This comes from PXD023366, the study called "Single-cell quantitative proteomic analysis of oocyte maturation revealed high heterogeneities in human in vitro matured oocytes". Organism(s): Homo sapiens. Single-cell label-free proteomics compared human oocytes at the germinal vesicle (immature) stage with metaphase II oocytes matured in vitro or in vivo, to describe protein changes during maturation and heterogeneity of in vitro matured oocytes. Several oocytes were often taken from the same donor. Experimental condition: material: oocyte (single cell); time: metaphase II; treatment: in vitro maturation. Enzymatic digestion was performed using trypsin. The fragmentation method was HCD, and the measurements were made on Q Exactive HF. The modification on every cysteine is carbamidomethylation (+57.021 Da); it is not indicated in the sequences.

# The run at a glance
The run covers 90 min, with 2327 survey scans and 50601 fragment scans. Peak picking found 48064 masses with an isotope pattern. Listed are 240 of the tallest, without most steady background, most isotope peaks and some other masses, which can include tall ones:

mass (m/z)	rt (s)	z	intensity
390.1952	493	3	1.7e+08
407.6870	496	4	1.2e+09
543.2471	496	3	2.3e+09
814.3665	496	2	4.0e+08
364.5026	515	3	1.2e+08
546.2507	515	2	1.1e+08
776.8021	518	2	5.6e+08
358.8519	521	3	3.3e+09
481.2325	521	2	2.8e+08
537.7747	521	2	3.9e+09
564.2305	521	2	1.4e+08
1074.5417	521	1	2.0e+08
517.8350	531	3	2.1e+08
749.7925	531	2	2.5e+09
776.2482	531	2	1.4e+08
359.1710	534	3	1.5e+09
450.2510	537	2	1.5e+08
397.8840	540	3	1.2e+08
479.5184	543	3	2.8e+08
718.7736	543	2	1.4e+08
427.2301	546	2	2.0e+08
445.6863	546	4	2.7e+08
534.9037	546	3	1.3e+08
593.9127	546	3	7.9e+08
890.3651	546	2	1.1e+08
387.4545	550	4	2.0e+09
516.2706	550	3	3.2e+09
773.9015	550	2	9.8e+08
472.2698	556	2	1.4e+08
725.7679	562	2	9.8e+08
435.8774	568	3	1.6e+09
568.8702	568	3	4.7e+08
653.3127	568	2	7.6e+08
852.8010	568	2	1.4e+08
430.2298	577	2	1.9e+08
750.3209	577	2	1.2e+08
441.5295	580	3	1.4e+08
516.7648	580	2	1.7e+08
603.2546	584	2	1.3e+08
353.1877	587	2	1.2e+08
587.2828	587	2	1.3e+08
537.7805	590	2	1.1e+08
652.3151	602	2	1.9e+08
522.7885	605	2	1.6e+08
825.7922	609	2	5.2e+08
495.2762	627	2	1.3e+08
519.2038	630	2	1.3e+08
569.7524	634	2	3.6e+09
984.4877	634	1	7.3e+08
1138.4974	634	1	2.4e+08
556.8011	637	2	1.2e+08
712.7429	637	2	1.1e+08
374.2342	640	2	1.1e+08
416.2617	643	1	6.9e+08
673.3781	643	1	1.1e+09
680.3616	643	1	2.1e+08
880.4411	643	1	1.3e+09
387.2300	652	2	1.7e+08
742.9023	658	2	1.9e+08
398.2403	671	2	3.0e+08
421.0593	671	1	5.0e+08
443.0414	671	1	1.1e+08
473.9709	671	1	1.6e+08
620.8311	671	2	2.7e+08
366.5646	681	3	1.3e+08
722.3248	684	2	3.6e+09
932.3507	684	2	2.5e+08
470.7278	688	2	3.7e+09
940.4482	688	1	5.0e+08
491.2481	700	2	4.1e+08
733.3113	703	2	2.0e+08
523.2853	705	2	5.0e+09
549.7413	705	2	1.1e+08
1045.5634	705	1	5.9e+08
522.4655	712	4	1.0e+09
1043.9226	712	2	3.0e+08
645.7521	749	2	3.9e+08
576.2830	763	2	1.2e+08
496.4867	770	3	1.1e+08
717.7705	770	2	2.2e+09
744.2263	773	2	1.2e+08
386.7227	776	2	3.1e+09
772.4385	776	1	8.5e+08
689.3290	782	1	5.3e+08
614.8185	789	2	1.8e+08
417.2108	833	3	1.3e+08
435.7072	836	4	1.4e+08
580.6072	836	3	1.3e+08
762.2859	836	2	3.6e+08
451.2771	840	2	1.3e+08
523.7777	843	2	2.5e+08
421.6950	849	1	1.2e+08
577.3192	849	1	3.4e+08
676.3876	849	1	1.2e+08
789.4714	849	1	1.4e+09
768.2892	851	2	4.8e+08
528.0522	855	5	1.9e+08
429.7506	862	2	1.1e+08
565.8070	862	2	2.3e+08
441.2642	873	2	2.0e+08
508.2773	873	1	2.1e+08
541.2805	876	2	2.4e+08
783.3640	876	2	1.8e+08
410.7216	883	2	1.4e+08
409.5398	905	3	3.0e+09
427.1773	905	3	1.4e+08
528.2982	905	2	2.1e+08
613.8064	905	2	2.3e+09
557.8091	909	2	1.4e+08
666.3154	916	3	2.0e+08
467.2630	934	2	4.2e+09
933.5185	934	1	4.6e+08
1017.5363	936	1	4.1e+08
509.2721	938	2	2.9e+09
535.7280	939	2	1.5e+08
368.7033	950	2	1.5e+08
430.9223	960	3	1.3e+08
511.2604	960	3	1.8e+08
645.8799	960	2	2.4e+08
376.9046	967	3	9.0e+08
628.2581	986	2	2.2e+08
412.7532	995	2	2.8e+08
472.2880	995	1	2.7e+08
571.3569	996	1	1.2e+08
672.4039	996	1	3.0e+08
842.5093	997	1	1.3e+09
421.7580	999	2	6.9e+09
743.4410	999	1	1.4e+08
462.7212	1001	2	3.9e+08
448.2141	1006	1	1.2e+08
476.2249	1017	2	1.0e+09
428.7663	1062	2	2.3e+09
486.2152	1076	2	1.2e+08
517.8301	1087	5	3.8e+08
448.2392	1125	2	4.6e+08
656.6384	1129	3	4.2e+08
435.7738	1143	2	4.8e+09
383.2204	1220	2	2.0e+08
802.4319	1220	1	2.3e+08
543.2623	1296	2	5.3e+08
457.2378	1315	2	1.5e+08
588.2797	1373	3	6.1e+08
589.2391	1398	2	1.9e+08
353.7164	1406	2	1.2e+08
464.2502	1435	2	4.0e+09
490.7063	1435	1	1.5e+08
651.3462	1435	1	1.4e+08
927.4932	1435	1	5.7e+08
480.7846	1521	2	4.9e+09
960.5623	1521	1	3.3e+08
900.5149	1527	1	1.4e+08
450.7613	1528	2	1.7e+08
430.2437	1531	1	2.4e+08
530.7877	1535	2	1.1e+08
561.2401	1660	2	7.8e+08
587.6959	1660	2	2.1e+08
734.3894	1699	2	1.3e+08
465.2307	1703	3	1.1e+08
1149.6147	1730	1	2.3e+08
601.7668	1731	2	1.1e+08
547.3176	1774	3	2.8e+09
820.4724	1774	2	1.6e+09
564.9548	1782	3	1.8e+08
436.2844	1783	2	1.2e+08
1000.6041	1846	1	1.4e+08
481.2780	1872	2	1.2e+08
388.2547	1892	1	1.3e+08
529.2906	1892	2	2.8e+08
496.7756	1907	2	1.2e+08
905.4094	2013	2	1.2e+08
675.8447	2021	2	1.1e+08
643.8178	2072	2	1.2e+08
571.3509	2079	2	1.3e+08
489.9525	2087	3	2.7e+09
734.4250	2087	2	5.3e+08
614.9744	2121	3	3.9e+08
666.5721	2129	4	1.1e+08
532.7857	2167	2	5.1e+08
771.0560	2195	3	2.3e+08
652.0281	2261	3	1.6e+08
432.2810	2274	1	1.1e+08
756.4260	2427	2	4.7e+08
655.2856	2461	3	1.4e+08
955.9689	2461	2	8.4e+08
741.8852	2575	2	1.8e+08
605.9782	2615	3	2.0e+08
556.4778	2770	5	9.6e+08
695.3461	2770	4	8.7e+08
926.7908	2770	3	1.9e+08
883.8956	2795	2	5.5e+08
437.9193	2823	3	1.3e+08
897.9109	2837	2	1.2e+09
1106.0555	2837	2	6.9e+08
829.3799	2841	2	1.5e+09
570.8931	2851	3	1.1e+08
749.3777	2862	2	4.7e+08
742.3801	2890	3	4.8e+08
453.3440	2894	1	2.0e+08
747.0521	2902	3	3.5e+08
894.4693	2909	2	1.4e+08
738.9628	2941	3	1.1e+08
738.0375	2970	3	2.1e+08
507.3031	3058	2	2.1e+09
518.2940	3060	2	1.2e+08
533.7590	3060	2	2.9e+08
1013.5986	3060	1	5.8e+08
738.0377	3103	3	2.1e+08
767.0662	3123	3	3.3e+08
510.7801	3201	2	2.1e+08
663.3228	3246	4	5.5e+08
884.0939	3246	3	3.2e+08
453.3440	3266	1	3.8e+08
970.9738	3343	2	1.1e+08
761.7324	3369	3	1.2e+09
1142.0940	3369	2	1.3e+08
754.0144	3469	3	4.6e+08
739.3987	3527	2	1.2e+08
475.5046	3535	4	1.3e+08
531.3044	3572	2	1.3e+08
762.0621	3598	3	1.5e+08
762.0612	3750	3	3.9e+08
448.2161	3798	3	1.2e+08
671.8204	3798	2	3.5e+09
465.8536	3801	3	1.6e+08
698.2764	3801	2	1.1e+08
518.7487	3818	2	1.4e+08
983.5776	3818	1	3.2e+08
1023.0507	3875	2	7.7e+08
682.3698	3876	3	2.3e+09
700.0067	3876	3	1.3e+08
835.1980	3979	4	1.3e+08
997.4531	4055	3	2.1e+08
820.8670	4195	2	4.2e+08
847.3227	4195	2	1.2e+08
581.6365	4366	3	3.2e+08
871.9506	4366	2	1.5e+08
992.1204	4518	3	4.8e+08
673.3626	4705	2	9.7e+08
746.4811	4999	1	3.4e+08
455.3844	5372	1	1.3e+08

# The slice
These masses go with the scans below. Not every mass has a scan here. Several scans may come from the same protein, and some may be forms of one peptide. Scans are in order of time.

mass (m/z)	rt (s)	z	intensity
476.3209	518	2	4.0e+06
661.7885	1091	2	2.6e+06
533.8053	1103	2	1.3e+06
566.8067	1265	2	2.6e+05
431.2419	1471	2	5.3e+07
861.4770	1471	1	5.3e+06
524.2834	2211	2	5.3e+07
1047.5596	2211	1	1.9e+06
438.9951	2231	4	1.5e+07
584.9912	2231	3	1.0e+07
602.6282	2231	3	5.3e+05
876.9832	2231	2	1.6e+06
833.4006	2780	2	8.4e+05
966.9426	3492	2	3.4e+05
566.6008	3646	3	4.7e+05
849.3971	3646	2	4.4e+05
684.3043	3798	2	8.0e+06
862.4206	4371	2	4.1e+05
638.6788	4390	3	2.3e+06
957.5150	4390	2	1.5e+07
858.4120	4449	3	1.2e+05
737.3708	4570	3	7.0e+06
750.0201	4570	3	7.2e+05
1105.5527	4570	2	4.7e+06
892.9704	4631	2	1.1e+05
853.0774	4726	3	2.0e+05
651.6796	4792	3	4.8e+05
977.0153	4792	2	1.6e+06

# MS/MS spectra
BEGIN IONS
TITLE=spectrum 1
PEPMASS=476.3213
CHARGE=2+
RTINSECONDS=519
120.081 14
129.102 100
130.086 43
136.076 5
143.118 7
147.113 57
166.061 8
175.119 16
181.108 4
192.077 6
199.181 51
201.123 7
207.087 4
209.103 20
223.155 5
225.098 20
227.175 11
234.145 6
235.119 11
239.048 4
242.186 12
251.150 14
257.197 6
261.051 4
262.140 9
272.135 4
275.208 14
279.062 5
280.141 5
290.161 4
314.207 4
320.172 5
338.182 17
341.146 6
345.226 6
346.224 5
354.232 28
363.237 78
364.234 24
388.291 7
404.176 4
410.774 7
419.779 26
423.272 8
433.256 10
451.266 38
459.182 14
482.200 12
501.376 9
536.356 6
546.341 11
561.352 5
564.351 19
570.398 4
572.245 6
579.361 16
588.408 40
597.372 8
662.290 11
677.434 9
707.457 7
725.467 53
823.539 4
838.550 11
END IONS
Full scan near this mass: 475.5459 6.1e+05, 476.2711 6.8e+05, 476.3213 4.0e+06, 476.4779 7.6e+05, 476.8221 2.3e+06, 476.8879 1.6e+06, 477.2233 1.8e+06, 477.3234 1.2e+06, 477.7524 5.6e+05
Call: ILHSLLKK - 95%
Marked peaks: 129.102 -> y1-H2O; 130.086 -> y1-NH3; 147.113 -> y1; 199.181 -> a2; 201.123 -> internal SL; 207.087 -> internal HS-H2O; 223.155 -> internal LH-CO; 225.098 -> internal HS; 227.175 -> b2; 242.186 -> internal LK; 251.150 -> internal LH; 257.197 -> y2-H2O; 275.208 -> y2; 314.207 -> internal SLL; 320.172 -> internal LHS-H2O; 338.182 -> internal LHS; 346.224 -> b3-H2O; 354.232 -> y6-H2O²⁺; 363.237 -> y6²⁺; 364.234 -> b3; 388.291 -> y3; 410.774 -> y7-H2O²⁺; 419.779 -> y7²⁺; 423.272 -> a4; 433.256 -> b4-H2O; 451.266 -> b4; 501.376 -> y4; 536.356 -> a5; 546.341 -> b5-H2O; 564.351 -> b5; 570.398 -> y5-H2O; 588.408 -> y5; 677.434 -> b6; 707.457 -> y6-H2O; 725.467 -> y6; 838.550 -> y7

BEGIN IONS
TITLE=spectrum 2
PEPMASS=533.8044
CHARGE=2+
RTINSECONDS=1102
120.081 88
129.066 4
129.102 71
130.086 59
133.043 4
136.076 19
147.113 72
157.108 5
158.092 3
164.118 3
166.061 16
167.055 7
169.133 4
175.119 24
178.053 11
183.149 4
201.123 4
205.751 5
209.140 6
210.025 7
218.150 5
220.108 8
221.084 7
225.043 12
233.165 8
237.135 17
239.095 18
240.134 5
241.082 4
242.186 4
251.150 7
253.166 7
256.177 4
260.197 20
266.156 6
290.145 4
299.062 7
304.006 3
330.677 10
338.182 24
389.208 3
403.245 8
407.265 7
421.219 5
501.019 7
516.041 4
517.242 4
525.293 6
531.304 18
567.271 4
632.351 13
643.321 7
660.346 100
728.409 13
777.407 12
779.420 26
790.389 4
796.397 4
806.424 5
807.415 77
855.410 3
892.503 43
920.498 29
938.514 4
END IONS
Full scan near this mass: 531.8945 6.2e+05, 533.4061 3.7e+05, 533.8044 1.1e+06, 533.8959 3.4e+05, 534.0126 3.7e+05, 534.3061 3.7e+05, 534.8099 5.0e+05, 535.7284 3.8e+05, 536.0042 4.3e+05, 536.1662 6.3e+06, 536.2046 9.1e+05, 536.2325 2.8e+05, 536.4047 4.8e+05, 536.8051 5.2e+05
Call: RVFQEFIK - 99%
Marked peaks: 120.081 -> immonium F; 129.102 -> y1-H2O; 130.086 -> y1-NH3; 147.113 -> y1; 242.186 -> y2-H2O; 256.177 -> b2; 260.197 -> y2; 266.156 -> b4²⁺; 330.677 -> b5²⁺; 403.245 -> b3; 407.265 -> y3; 525.293 -> prec-NH3²⁺; 531.304 -> b4; 632.351 -> a5; 643.321 -> b5-NH3; 660.346 -> b5; 779.420 -> a6; 790.389 -> b6-NH3; 807.415 -> b6; 892.503 -> a7; 920.498 -> b7

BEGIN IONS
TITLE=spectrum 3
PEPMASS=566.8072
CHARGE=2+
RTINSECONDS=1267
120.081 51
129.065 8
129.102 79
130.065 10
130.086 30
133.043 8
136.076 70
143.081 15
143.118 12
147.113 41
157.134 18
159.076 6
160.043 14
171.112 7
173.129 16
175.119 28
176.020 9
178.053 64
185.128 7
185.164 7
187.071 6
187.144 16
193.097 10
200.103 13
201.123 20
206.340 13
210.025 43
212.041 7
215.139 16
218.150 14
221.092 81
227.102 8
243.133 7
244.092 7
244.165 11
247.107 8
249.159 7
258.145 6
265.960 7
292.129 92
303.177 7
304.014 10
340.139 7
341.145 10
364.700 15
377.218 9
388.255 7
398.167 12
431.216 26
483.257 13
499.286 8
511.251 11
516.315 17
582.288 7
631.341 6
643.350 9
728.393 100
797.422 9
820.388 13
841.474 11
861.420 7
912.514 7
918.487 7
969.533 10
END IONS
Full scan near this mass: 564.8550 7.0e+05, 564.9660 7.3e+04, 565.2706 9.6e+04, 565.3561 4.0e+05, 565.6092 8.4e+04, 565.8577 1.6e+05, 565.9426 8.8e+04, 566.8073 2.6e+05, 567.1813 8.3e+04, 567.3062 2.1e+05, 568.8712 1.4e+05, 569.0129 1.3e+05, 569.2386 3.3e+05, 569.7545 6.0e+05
Call: YGALPDQGIAK - 99%
Marked peaks: 129.065 -> internal GA; 129.102 -> y1-H2O; 130.086 -> y1-NH3; 136.076 -> immonium Y; 143.118 -> internal GI-CO; 147.113 -> y1; 157.134 -> internal AL-CO; 171.112 -> internal GI; 185.128 -> internal AL; 193.097 -> a2; 201.123 -> y2-NH3; 218.150 -> y2; 221.092 -> b2; 244.092 -> internal DQ; 292.129 -> b3; 341.145 -> internal PDQ; 364.700 -> y7²⁺; 388.255 -> y4; 398.167 -> internal PDQG; 499.286 -> y5-NH3; 511.251 -> internal PDQGI; 516.315 -> y5; 582.288 -> internal PDQGIA; 631.341 -> y6; 728.393 -> y7; 841.474 -> y8; 912.514 -> y9; 969.533 -> y10

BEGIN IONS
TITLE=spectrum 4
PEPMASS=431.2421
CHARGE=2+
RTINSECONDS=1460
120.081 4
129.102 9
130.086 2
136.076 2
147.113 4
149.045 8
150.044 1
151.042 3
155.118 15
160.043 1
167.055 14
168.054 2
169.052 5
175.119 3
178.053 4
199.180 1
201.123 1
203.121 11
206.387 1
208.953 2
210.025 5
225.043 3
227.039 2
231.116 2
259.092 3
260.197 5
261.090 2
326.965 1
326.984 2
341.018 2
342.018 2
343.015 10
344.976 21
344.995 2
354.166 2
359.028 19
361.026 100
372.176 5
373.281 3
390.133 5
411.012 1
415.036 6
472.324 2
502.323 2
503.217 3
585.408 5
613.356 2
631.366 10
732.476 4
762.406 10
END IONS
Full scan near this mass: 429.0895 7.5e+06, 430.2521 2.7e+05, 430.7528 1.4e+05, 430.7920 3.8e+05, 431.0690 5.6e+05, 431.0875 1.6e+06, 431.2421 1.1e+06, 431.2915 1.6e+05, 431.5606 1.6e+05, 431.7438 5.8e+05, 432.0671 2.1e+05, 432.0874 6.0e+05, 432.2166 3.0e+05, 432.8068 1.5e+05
Call: VMEELLK - 99%
Marked peaks: 129.102 -> y1-H2O; 130.086 -> y1-NH3; 147.113 -> y1; 203.121 -> a2; 231.116 -> b2; 260.197 -> y2; 373.281 -> y3; 502.323 -> y4; 613.356 -> y5-H2O; 631.366 -> y5; 762.406 -> y6

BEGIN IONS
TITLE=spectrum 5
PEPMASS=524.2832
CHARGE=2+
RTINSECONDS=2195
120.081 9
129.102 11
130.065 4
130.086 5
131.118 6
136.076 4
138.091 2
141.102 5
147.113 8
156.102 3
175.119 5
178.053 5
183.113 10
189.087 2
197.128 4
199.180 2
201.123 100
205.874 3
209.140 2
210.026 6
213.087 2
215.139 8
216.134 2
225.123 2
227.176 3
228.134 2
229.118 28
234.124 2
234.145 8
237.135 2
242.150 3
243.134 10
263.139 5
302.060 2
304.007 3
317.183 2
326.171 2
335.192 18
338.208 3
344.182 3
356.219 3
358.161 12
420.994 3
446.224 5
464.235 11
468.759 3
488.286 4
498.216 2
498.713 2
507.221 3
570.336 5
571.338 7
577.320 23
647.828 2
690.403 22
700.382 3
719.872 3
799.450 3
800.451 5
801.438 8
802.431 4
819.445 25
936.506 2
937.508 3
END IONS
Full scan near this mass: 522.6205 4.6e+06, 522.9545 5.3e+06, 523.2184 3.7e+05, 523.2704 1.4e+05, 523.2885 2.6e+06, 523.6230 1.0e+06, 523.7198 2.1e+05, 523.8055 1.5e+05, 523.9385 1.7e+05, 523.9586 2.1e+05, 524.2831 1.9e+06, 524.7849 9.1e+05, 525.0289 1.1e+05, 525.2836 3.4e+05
Call: DLEILETSK - 99%
Marked peaks: 129.102 -> y1-H2O; 130.086 -> y1-NH3; 147.113 -> y1; 189.087 -> internal TS; 199.180 -> internal IL-CO; 201.123 -> a2; 215.139 -> internal LE-CO; 216.134 -> y2-H2O; 225.123 -> internal LE-H2O; 227.176 -> internal IL; 229.118 -> b2; 234.145 -> y2; 243.134 -> internal LE; 317.183 -> y3-H2O; 326.171 -> internal LET-H2O; 335.192 -> y3; 338.208 -> internal LEI-H2O; 344.182 -> internal LET; 356.219 -> internal LEI; 358.161 -> b3; 446.224 -> y4-H2O; 464.235 -> y4; 577.320 -> y5; 690.403 -> y6; 801.438 -> y7-H2O; 819.445 -> y7

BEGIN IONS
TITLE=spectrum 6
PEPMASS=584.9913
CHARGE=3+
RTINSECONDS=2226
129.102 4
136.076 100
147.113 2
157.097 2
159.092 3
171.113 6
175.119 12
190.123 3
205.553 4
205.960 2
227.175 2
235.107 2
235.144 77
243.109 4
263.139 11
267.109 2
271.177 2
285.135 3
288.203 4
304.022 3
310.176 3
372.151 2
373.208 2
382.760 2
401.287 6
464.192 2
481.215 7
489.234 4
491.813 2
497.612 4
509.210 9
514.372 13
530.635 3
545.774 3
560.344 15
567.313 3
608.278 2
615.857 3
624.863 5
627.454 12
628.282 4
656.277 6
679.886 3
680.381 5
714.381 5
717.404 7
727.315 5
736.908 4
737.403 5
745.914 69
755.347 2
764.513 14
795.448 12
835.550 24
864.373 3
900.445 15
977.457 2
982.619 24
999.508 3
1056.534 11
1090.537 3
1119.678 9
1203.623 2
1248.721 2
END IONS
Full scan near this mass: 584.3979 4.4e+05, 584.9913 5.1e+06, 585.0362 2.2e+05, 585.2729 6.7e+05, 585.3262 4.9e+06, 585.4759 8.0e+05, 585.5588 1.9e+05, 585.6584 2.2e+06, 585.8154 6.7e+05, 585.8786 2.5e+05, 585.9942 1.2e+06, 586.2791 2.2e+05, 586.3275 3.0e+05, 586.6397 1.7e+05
Call: YVGGQEHFAHLLILR - 99%
Marked peaks: 129.102 -> internal VG-CO; 136.076 -> immonium Y; 157.097 -> internal VG; 175.119 -> y1; 227.175 -> internal LL; 235.144 -> a2; 243.109 -> internal GGQ; 263.139 -> b2; 267.109 -> internal EH; 271.177 -> y2-NH3; 285.135 -> internal HF; 288.203 -> y2; 372.151 -> internal GGQE; 382.760 -> y6²⁺; 401.287 -> y3; 491.813 -> y8²⁺; 497.612 -> y13³⁺; 514.372 -> y4; 530.635 -> y14³⁺; 560.344 -> y9²⁺; 615.857 -> y10-H2O²⁺; 624.863 -> y10²⁺; 627.454 -> y5; 679.886 -> y11-H2O²⁺; 680.381 -> y11-NH3²⁺; 717.404 -> y12²⁺; 736.908 -> y13-H2O²⁺; 737.403 -> y13-NH3²⁺; 745.914 -> y13²⁺; 764.513 -> y6; 795.448 -> y14²⁺; 835.550 -> y7; 982.619 -> y8; 1119.678 -> y9; 1248.721 -> y10

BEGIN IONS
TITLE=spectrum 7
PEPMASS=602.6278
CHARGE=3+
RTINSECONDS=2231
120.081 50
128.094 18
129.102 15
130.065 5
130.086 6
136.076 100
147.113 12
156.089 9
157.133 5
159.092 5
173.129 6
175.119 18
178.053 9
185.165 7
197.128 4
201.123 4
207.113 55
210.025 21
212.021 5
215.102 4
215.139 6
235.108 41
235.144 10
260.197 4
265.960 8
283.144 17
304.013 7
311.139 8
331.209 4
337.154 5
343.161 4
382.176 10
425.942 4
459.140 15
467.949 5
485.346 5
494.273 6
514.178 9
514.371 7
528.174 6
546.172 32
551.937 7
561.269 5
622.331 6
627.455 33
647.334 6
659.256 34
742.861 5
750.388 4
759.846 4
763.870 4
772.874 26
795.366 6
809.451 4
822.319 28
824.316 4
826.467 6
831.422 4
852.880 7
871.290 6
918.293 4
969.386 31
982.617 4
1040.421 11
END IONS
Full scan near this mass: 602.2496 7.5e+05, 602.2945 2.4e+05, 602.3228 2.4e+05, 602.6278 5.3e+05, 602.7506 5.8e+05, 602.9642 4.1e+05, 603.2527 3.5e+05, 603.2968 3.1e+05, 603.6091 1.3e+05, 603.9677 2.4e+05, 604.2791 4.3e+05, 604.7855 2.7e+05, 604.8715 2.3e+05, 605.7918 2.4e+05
Call: YVGGQEHFAHLLILR with an iron(III) ion in place of three protons (+52.911 Da); the site is not settled - 40%
Marked peaks: 120.081 -> immonium F; 136.076 -> immonium Y; 175.119 -> y1; 235.144 -> a2; 514.371 -> y4; 627.455 -> y5; 982.617 -> y8

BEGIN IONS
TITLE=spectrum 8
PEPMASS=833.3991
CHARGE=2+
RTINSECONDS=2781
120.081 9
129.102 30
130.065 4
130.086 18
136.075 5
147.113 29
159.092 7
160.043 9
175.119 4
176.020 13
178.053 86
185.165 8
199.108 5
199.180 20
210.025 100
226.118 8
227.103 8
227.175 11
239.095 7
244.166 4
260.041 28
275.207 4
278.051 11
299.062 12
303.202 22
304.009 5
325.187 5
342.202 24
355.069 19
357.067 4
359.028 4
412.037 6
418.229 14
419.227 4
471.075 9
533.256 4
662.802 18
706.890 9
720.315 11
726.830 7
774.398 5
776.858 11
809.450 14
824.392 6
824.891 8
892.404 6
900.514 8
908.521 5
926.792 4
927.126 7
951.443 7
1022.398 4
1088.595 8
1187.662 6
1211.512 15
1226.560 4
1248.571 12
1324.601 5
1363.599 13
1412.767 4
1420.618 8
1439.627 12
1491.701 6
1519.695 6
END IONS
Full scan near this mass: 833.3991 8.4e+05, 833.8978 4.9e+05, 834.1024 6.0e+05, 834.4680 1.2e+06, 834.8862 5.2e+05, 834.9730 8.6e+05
Call: ILDLGENDLQDDGVK, carrying a sodium ion in place of a proton (+21.982 Da) at an undetermined site - 90%
Marked peaks: 129.102 -> y1-H2O; 130.086 -> y1-NH3; 147.113 -> y1; 199.180 -> a2; 227.175 -> b2; 303.202 -> y3; 342.202 -> b3; 418.229 -> y4; 533.256 -> y5; 662.802 -> y12²⁺; 720.315 -> y13²⁺; 774.398 -> y7; 776.858 -> y14²⁺; 824.392 -> prec-H2O²⁺; 824.891 -> prec-NH3²⁺; 892.404 -> b8; 1211.512 -> y11; 1248.571 -> b11; 1324.601 -> y12; 1363.599 -> b12; 1420.618 -> b13; 1439.627 -> y13; 1491.701 -> a14; 1519.695 -> b14

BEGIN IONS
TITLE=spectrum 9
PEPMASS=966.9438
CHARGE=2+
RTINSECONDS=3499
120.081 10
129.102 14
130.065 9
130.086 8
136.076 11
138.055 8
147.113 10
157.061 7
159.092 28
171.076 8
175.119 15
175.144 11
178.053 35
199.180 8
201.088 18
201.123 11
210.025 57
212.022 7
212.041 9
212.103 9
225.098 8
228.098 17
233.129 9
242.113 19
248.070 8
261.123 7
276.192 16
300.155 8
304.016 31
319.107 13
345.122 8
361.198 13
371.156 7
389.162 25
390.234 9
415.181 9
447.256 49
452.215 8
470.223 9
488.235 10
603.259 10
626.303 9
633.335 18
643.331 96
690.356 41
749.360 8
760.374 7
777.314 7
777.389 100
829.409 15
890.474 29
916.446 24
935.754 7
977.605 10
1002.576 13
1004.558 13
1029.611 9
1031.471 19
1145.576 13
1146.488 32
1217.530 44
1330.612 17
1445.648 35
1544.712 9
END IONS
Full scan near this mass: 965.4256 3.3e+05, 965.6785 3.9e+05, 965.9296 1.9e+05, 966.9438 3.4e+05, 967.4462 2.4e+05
Call: STAEVDLADDSWPGQWR - 99%
Marked peaks: 159.092 -> immonium W; 171.076 -> b2-H2O; 175.119 -> y1; 242.113 -> b3-H2O; 300.155 -> internal AEV; 361.198 -> y2; 371.156 -> b4-H2O; 389.162 -> b4; 415.181 -> internal AEVD; 470.223 -> b5-H2O; 488.235 -> b5; 603.259 -> b6; 626.303 -> y5-NH3; 643.331 -> y5; 829.409 -> y6; 916.446 -> y7; 1031.471 -> y8; 1146.488 -> y9; 1217.530 -> y10; 1330.612 -> y11; 1445.648 -> y12; 1544.712 -> y13

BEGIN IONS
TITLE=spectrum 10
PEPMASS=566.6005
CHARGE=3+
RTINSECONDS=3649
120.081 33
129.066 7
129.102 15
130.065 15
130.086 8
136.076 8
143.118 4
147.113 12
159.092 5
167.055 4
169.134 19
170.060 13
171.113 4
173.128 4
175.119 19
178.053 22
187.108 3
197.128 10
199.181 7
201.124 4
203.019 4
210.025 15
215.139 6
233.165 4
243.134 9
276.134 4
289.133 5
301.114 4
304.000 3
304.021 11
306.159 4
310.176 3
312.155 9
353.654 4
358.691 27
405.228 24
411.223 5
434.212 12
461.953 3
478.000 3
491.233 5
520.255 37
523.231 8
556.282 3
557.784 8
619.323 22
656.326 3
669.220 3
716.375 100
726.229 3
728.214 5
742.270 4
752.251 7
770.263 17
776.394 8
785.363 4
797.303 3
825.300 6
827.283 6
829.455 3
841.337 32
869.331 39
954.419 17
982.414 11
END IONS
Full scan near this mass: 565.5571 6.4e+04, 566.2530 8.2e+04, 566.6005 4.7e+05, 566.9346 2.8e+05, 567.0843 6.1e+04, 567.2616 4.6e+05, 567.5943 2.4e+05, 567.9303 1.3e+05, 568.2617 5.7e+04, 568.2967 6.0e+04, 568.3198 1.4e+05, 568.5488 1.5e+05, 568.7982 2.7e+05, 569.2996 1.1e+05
Call: GAEEMETVIPVDVMR plus a sodium ion in place of a proton (+21.982 Da), site not determined - 90%
Marked peaks: 129.066 -> b2; 169.134 -> internal PV-CO; 173.128 -> internal TV-CO; 175.119 -> y1; 197.128 -> internal PV; 201.124 -> internal TV; 289.133 -> y2-NH3; 306.159 -> y2; 312.155 -> internal PVD; 358.691 -> y6²⁺; 405.228 -> y3; 411.223 -> internal PVDV; 520.255 -> y4; 619.323 -> y5; 656.326 -> y11²⁺; 669.220 -> b6; 716.375 -> y6; 742.270 -> a7; 752.251 -> b7-H2O; 770.263 -> b7; 785.363 -> y13²⁺; 829.455 -> y7; 841.337 -> a8; 869.331 -> b8; 954.419 -> a9; 982.414 -> b9

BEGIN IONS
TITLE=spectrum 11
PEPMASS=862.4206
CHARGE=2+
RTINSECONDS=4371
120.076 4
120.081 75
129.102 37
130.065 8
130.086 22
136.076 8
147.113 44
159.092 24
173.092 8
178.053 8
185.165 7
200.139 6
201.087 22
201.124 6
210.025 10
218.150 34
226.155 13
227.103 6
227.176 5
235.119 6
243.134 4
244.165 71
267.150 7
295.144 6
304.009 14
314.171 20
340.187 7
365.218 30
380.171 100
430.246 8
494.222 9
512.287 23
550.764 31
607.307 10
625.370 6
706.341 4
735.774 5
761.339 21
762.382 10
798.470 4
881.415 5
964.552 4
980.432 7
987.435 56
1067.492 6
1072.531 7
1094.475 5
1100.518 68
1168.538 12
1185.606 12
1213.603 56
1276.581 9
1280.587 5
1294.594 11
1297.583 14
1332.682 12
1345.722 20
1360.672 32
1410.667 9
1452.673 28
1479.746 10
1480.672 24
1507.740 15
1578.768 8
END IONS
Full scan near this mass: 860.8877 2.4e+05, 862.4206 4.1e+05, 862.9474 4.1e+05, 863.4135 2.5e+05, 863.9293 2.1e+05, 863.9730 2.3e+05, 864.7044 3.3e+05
Call: AELLETWDNISWPK plus a sodium ion in place of a proton (+21.982 Da), site not determined - 90%
Marked peaks: 129.102 -> y1-H2O; 130.086 -> y1-NH3; 147.113 -> y1; 159.092 -> immonium W; 173.092 -> a2; 201.087 -> b2; 226.155 -> y2-H2O; 244.165 -> y2; 314.171 -> b3; 430.246 -> y3; 762.382 -> y12²⁺; 881.415 -> y7; 980.432 -> b8; 1067.492 -> y8; 1094.475 -> b9; 1168.538 -> y9; 1276.581 -> b11-H2O; 1294.594 -> b11; 1297.583 -> y10; 1410.667 -> y11; 1452.673 -> a12; 1480.672 -> b12

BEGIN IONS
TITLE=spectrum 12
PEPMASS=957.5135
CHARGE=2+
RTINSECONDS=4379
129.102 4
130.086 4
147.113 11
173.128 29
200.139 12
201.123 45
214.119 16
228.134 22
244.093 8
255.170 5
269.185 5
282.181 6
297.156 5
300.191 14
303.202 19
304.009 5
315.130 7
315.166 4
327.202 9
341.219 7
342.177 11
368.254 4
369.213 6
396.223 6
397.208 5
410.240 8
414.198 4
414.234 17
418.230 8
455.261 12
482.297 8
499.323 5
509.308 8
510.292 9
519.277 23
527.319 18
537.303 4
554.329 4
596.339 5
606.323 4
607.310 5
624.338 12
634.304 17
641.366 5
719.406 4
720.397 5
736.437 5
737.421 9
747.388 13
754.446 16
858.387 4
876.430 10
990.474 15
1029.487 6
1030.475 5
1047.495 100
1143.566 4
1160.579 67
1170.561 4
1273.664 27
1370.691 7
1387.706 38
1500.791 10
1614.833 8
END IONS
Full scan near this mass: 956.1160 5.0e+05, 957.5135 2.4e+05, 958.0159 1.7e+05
Call: SLVNLNLLGNELDTDGVK - 99%
Marked peaks: 129.102 -> y1-H2O; 130.086 -> y1-NH3; 147.113 -> y1; 173.128 -> a2; 200.139 -> internal NL-CO; 201.123 -> b2; 214.119 -> internal VN; 228.134 -> internal NL; 244.093 -> internal NE; 282.181 -> b3-H2O; 300.191 -> b3; 303.202 -> y3; 327.202 -> internal LVN; 341.219 -> internal LNL; 342.177 -> internal NLN; 396.223 -> b4-H2O; 397.208 -> b4-NH3; 414.198 -> internal LGNE; 414.234 -> b4; 418.230 -> y4; 455.261 -> internal NLNL; 499.323 -> a5; 509.308 -> b5-H2O; 510.292 -> b5-NH3; 519.277 -> y5; 527.319 -> b5; 624.338 -> b6-NH3; 634.304 -> y6; 641.366 -> b6; 736.437 -> b7-H2O; 737.421 -> b7-NH3; 747.388 -> y7; 754.446 -> b7; 876.430 -> y8; 990.474 -> y9; 1029.487 -> y10-H2O; 1030.475 -> y10-NH3; 1047.495 -> y10; 1160.579 -> y11; 1273.664 -> y12; 1370.691 -> y13-NH3; 1387.706 -> y13; 1500.791 -> y14; 1614.833 -> y15

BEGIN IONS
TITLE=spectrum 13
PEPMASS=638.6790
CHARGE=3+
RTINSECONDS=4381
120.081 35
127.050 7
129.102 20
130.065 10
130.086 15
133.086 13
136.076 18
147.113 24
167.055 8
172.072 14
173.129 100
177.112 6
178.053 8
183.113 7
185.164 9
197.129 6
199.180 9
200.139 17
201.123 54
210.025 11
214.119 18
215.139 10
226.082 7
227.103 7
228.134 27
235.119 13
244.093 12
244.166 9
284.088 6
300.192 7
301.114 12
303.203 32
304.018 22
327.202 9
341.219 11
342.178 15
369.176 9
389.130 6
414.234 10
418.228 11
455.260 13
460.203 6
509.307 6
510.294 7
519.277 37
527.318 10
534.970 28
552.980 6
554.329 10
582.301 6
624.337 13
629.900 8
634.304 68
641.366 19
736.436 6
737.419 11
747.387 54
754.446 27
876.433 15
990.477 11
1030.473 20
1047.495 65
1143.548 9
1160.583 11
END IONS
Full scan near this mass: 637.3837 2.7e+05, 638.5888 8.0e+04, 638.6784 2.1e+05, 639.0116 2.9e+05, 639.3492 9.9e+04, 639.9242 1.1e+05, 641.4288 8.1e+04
The same neutral mass as scan 12, at another charge and at about the same time. Recurring here: that scan's y4, y5, y6, y7, y8, y9, y10 and y11.
Call: SLVNLNLLGNELDTDGVK - 99%
Marked peaks: 129.102 -> y1-H2O; 130.086 -> y1-NH3; 147.113 -> y1; 172.072 -> internal GN; 173.129 -> a2; 183.113 -> b2-H2O; 200.139 -> internal NL-CO; 201.123 -> b2; 214.119 -> internal VN; 226.082 -> internal NE-H2O; 228.134 -> internal NL; 244.093 -> internal NE; 300.192 -> b3; 301.114 -> internal GNE; 303.203 -> y3; 327.202 -> internal LVN; 341.219 -> internal LNL; 342.178 -> internal NLN; 389.130 -> internal DTDG; 414.234 -> b4; 418.228 -> y4; 455.260 -> internal NLNL; 509.307 -> b5-H2O; 510.294 -> b5-NH3; 519.277 -> y5; 527.318 -> b5; 624.337 -> b6-NH3; 634.304 -> y6; 641.366 -> b6; 736.436 -> b7-H2O; 737.419 -> b7-NH3; 747.387 -> y7; 754.446 -> b7; 876.433 -> y8; 990.477 -> y9; 1030.473 -> y10-NH3; 1047.495 -> y10; 1143.548 -> y11-NH3; 1160.583 -> y11

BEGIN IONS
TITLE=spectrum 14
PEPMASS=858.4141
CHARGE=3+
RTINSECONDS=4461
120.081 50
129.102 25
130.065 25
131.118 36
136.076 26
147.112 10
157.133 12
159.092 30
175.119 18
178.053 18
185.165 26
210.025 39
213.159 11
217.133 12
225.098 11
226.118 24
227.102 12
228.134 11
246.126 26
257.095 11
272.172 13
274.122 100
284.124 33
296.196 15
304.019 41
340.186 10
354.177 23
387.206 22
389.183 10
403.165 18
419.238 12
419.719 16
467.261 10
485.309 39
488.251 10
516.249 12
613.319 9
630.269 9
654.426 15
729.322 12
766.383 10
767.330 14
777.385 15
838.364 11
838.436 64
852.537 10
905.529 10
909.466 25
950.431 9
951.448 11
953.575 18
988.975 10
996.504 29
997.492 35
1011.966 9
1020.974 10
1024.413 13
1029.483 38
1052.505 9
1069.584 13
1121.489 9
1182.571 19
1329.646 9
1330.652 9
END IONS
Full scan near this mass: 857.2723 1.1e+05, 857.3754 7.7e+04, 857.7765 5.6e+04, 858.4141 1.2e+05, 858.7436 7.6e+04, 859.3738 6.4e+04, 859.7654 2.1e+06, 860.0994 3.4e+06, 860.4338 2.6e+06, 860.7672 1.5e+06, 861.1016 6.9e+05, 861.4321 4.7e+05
Call: LCLEPQQLM[Oxidation]DFWSAPQGHFPR - 90%
Marked peaks: 120.081 -> immonium F; 159.092 -> immonium W; 175.119 -> y1; 246.126 -> a2; 272.172 -> y2; 274.122 -> b2; 340.186 -> internal LEP; 354.177 -> internal PQQ; 387.206 -> b3; 389.183 -> internal QLM[Oxidation]; 403.165 -> internal CLE; 419.238 -> y3; 419.719 -> y7²⁺; 467.261 -> internal PQQL; 488.251 -> a4; 516.249 -> b4; 613.319 -> y5; 729.322 -> internal PQQLM[Oxidation]D; 838.436 -> y7; 909.466 -> y8; 996.504 -> y9; 997.492 -> y17-CH4SO²⁺; 1020.974 -> y17-NH3²⁺; 1029.483 -> y17²⁺; 1182.571 -> y10; 1329.646 -> y11; 1330.652 -> y11 isotope

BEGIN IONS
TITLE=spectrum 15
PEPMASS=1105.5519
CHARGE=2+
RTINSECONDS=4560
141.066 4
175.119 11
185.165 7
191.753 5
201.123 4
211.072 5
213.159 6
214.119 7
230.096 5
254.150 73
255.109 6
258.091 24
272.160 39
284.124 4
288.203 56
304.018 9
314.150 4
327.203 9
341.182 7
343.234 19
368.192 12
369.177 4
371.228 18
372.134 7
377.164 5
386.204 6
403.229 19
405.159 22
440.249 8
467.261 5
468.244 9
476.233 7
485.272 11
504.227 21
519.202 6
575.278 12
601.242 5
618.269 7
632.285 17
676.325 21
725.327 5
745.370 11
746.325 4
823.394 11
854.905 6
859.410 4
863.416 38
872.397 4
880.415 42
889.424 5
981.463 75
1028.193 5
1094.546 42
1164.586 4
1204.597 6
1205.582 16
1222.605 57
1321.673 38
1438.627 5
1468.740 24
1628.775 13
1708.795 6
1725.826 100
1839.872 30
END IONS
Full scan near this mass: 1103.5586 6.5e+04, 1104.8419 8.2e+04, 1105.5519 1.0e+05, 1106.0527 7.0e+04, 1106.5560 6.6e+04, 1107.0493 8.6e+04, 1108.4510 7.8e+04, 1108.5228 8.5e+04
Call: ASLVNPCFVQITGFTGDDLR - 99%
Marked peaks: 141.066 -> b2-H2O; 175.119 -> y1; 185.165 -> internal LV-CO; 201.123 -> internal SL; 213.159 -> internal LV; 214.119 -> internal VN; 230.096 -> internal PC-CO; 254.150 -> b3-H2O; 258.091 -> internal PC; 272.160 -> b3; 288.203 -> y2; 327.203 -> internal LVN; 343.234 -> a4; 371.228 -> b4; 372.134 -> internal NPC; 386.204 -> y3-NH3; 403.229 -> y3; 405.159 -> internal PCF; 467.261 -> b5-H2O; 468.244 -> b5-NH3; 485.272 -> b5; 504.227 -> internal PCFV; 519.202 -> internal NPCF; 575.278 -> y5; 632.285 -> internal PCFVQ; 676.325 -> y6; 725.327 -> b7-NH3; 745.370 -> internal PCFVQI; 823.394 -> y7; 854.905 -> y15-NH3²⁺; 863.416 -> y15²⁺; 872.397 -> b8-NH3; 880.415 -> y8; 889.424 -> b8; 981.463 -> y9; 1094.546 -> y10; 1204.597 -> y11-H2O; 1205.582 -> y11-NH3; 1222.605 -> y11; 1321.673 -> y12; 1468.740 -> y13; 1628.775 -> y14; 1708.795 -> y15-NH3; 1725.826 -> y15; 1839.872 -> y16

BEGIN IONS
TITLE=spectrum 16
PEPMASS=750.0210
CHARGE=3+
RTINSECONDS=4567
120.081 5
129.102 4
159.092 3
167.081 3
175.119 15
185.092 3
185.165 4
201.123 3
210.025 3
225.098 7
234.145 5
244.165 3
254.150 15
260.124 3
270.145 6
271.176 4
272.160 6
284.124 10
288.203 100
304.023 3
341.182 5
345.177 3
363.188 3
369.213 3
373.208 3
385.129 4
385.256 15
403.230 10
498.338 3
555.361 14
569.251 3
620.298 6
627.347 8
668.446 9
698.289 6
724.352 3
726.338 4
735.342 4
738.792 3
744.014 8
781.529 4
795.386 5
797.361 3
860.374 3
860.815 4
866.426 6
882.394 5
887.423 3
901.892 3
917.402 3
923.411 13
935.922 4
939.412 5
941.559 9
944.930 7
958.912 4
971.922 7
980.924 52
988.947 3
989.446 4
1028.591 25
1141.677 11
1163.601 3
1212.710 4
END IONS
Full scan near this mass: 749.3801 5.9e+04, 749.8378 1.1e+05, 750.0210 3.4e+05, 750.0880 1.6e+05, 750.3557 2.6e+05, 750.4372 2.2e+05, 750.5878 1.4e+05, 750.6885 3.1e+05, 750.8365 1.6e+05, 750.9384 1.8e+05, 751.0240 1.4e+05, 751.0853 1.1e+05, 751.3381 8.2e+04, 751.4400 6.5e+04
Call: ASLVNPCFVQITGFTGDDLR + a calcium ion in place of two protons (+37.947 Da) (site open) - 40%
Marked peaks: 120.081 -> immonium F; 175.119 -> y1; 244.165 -> a3; 254.150 -> b3-H2O; 271.176 -> y2-NH3; 272.160 -> b3; 288.203 -> y2; 403.230 -> y3; 724.352 -> b7-H2O; 726.338 -> y19³⁺; 744.014 -> prec-H2O³⁺; 882.394 -> y15²⁺; 939.412 -> y16²⁺; 988.947 -> y17²⁺; 989.446 -> y17²⁺ isotope

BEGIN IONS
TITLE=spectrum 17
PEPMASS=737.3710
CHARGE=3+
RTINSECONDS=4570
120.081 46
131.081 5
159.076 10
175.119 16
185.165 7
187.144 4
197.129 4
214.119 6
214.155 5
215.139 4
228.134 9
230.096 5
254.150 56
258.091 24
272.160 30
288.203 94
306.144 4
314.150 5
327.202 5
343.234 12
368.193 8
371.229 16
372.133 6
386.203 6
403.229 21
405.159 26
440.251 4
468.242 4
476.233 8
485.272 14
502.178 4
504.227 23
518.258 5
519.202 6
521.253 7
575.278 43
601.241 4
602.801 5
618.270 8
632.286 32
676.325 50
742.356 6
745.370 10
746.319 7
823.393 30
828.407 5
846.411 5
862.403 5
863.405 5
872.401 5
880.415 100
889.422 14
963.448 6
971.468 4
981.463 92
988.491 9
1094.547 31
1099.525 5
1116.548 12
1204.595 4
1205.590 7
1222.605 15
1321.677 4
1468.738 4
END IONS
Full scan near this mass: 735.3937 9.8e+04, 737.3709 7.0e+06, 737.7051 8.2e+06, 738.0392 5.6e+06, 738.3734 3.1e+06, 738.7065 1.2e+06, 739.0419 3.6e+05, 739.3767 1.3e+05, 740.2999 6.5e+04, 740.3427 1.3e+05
Same neutral mass as scan 15, in a different charge state and at about the same time. The peaks in common include that scan's y6, y7, y8, y9, y10, y11, y12 and y13.
Call: ASLVNPCFVQITGFTGDDLR - 99%
Marked peaks: 120.081 -> immonium F; 131.081 -> a2; 159.076 -> b2; 175.119 -> y1; 187.144 -> internal IT-CO; 197.129 -> internal IT-H2O; 214.119 -> internal VN; 215.139 -> internal IT; 228.134 -> internal VQ; 230.096 -> internal PC-CO; 254.150 -> b3-H2O; 258.091 -> internal PC; 272.160 -> b3; 288.203 -> y2; 306.144 -> internal TGF; 327.202 -> internal LVN; 343.234 -> a4; 371.229 -> b4; 372.133 -> internal NPC; 386.203 -> y3-NH3; 403.229 -> y3; 405.159 -> internal PCF; 468.242 -> b5-NH3; 485.272 -> b5; 504.227 -> internal PCFV; 518.258 -> y4; 519.202 -> internal NPCF; 575.278 -> y5; 602.801 -> y11-H2O²⁺; 632.286 -> internal PCFVQ; 676.325 -> y6; 742.356 -> b7; 745.370 -> internal PCFVQI; 823.393 -> y7; 862.403 -> y8-H2O; 863.405 -> y8-H2O isotope; 872.401 -> b8-NH3; 880.415 -> y8; 889.422 -> b8; 963.448 -> y9-H2O; 971.468 -> b9-NH3; 981.463 -> y9; 988.491 -> b9; 1094.547 -> y10; 1099.525 -> b10-NH3; 1116.548 -> b10; 1204.595 -> y11-H2O; 1205.590 -> y11-NH3; 1222.605 -> y11; 1321.677 -> y12; 1468.738 -> y13

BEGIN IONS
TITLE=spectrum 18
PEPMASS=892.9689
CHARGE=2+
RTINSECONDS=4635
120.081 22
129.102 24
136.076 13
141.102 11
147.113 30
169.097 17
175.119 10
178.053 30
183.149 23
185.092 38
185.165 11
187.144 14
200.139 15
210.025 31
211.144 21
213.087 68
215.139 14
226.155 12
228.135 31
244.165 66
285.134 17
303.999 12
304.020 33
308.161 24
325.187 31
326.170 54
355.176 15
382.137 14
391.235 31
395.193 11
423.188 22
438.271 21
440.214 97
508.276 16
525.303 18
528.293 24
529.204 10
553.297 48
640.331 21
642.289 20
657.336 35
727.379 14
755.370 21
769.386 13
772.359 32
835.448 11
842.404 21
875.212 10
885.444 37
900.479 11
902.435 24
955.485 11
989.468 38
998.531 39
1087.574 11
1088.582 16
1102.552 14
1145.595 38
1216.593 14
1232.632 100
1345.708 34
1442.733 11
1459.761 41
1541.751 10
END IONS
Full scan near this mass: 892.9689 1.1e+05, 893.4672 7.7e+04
Call: DPLNLSFLLDEHFPK - 99%
Marked peaks: 120.081 -> immonium F; 129.102 -> y1-H2O; 147.113 -> y1; 183.149 -> internal PL-CO; 185.092 -> a2; 200.139 -> internal LN-CO; 211.144 -> internal PL; 213.087 -> b2; 226.155 -> y2-H2O; 228.135 -> internal LN; 244.165 -> y2; 285.134 -> internal HF; 308.161 -> b3-H2O; 325.187 -> internal PLN; 326.170 -> b3; 382.137 -> internal DEH; 391.235 -> y3; 423.188 -> b4-NH3; 438.271 -> internal PLNL; 440.214 -> b4; 525.303 -> a5; 528.293 -> y4; 529.204 -> internal DEHF; 553.297 -> b5; 640.331 -> b6; 657.336 -> y5; 769.386 -> b7-H2O; 772.359 -> y6; 835.448 -> y14²⁺; 885.444 -> y7; 900.479 -> b8; 998.531 -> y8; 1145.595 -> y9; 1232.632 -> y10; 1345.708 -> y11; 1442.733 -> y12-NH3; 1459.761 -> y12; 1541.751 -> b13

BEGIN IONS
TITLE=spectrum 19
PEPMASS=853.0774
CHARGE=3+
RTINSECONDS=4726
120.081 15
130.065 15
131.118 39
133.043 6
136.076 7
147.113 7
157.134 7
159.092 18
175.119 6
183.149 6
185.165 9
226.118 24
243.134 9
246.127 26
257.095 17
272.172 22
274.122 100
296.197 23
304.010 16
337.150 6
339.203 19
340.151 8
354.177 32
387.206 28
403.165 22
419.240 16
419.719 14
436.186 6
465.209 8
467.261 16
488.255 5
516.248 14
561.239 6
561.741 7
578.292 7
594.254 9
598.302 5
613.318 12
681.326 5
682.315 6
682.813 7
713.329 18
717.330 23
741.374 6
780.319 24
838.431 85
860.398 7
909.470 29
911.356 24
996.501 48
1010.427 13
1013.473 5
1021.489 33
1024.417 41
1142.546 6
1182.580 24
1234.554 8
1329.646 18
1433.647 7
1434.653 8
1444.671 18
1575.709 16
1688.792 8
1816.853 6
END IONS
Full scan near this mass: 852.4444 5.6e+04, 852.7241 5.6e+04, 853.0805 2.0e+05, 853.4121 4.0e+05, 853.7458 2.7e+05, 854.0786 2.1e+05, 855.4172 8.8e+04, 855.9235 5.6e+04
Relative to scan 14, this peptide measures about 16.01 Da lighter. Recurring here: scan 14's y3, y5, y7, y7²⁺, y8, y9, y10 and y11. Moved by the same mass, divided by the ion's charge: scan 14's y17²⁺ to 1021.489.
Call: LCLEPQQLMDFWSAPQGHFPR - 99%
Marked peaks: 120.081 -> immonium F; 133.043 -> immonium C(cam); 159.092 -> immonium W; 175.119 -> y1; 226.118 -> internal PQ; 243.134 -> internal LE; 246.127 -> a2; 272.172 -> y2; 274.122 -> b2; 354.177 -> internal PQQ; 387.206 -> b3; 403.165 -> internal CLE; 419.240 -> y3; 419.719 -> y7²⁺; 467.261 -> internal PQQL; 488.255 -> a4; 516.248 -> b4; 598.302 -> internal PQQLM; 613.318 -> y5; 713.329 -> internal PQQLMD; 838.431 -> y7; 909.470 -> y8; 996.501 -> y9; 1021.489 -> y17²⁺; 1142.546 -> y19²⁺; 1182.580 -> y10; 1329.646 -> y11; 1444.671 -> y12; 1575.709 -> y13; 1688.792 -> y14; 1816.853 -> b15

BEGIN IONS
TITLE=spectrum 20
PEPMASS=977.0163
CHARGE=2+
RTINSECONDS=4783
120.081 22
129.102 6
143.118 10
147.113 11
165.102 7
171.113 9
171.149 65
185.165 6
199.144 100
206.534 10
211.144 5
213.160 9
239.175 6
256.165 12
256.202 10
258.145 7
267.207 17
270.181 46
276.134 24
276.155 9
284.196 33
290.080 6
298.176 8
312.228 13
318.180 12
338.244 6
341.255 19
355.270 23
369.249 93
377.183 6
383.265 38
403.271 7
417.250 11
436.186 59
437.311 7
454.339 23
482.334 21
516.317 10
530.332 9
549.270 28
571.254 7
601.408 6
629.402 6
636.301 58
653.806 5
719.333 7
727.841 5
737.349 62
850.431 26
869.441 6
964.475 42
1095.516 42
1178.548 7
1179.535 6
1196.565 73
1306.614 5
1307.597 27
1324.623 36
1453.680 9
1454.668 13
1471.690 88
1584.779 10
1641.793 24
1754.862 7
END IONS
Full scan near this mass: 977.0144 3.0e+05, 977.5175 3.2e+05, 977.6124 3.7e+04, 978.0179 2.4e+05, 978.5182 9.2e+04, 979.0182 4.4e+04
Call: VVLGIFQTMNLTSLCEK - 99%
Marked peaks: 120.081 -> immonium F; 129.102 -> y1-H2O; 143.118 -> internal LG-CO; 147.113 -> y1; 171.113 -> internal LG; 171.149 -> a2; 185.165 -> internal VL-CO; 199.144 -> b2; 213.160 -> internal VL; 258.145 -> y2-H2O; 270.181 -> internal VLG; 276.134 -> internal FQ; 276.155 -> y2; 284.196 -> internal LGI; 290.080 -> internal CE; 312.228 -> b3; 318.180 -> internal GIF; 341.255 -> a4; 369.249 -> b4; 377.183 -> internal FQT; 383.265 -> internal VLGI; 436.186 -> y3; 454.339 -> a5; 482.334 -> b5; 549.270 -> y4; 601.408 -> a6; 629.402 -> b6; 636.301 -> y5; 653.806 -> y11-H2O²⁺; 719.333 -> y6-H2O; 727.841 -> y12-NH3²⁺; 737.349 -> y6; 850.431 -> y7; 964.475 -> y8; 1095.516 -> y9; 1178.548 -> y10-H2O; 1179.535 -> y10-NH3; 1196.565 -> y10; 1306.614 -> y11-H2O; 1307.597 -> y11-NH3; 1324.623 -> y11; 1453.680 -> y12-H2O; 1454.668 -> y12-NH3; 1471.690 -> y12; 1584.779 -> y13; 1641.793 -> y14

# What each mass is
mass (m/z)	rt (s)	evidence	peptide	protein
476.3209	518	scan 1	ILHSLLKK	NLRP13 (or a close relative)
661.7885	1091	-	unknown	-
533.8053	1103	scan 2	RVFQEFIK	ANXA6
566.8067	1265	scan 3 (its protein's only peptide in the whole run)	YGALPDQGIAK	IGBP1 (rests on one peptide)
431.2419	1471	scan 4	VMEELLK	NLRP13 (or a close relative)
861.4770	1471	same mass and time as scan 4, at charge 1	VMEELLK	NLRP13 (or a close relative)
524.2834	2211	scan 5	DLEILETSK	NLRP13
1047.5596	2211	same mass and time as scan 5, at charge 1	DLEILETSK	NLRP13
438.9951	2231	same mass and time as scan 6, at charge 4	YVGGQEHFAHLLILR	ORM1
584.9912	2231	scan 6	YVGGQEHFAHLLILR	ORM1
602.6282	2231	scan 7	YVGGQEHFAHLLILR and an iron(III) ion in place of three protons (+52.911 Da), position not fixed by the fragments (only a guess)	ORM1, if the peptide is right
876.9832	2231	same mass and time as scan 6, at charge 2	YVGGQEHFAHLLILR	ORM1
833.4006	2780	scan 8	ILDLGENDLQDDGVK and a sodium ion in place of a proton (+21.982 Da), position not fixed by the fragments	NLRP13
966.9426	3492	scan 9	STAEVDLADDSWPGQWR	NLRP13
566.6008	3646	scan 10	GAEEMETVIPVDVMR, carrying a sodium ion in place of a proton (+21.982 Da) at an undetermined site	PARK7
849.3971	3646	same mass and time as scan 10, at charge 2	GAEEMETVIPVDVMR, carrying a sodium ion in place of a proton (+21.982 Da) at an undetermined site	PARK7
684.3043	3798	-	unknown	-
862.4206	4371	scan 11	AELLETWDNISWPK and a sodium ion in place of a proton (+21.982 Da), position not fixed by the fragments	NLRP13
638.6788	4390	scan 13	SLVNLNLLGNELDTDGVK	NLRP13
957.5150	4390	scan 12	SLVNLNLLGNELDTDGVK	NLRP13
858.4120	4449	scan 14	LCLEPQQLM[Oxidation]DFWSAPQGHFPR	NLRP13
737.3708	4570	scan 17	ASLVNPCFVQITGFTGDDLR	NLRP13
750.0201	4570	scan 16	ASLVNPCFVQITGFTGDDLR + a calcium ion in place of two protons (+37.947 Da) (site open) (only a guess)	NLRP13, if the peptide is right
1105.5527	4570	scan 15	ASLVNPCFVQITGFTGDDLR	NLRP13
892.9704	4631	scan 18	DPLNLSFLLDEHFPK	NLRP13
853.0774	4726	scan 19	LCLEPQQLMDFWSAPQGHFPR	NLRP13
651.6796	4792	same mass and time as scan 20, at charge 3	VVLGIFQTMNLTSLCEK	NLRP13
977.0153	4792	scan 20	VVLGIFQTMNLTSLCEK	NLRP13

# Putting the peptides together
- Scans 1, 4, 5, 8, 9, 11, 12, 13, 14, 15, 17, 18, 19 and 20: 11 peptides of NACHT, LRR and PYD domains-containing protein 13 (NLRP13, Q86W25). These scans cover residues 34-54, 64-78, 84-100, 186-199, 344-351, 373-392, 465-481, 612-618, 699-707, 956-970 and 1009-1026 of its 1043 residues. 2 of the peptides could also come from a close relative. Scan 16 may belong here too.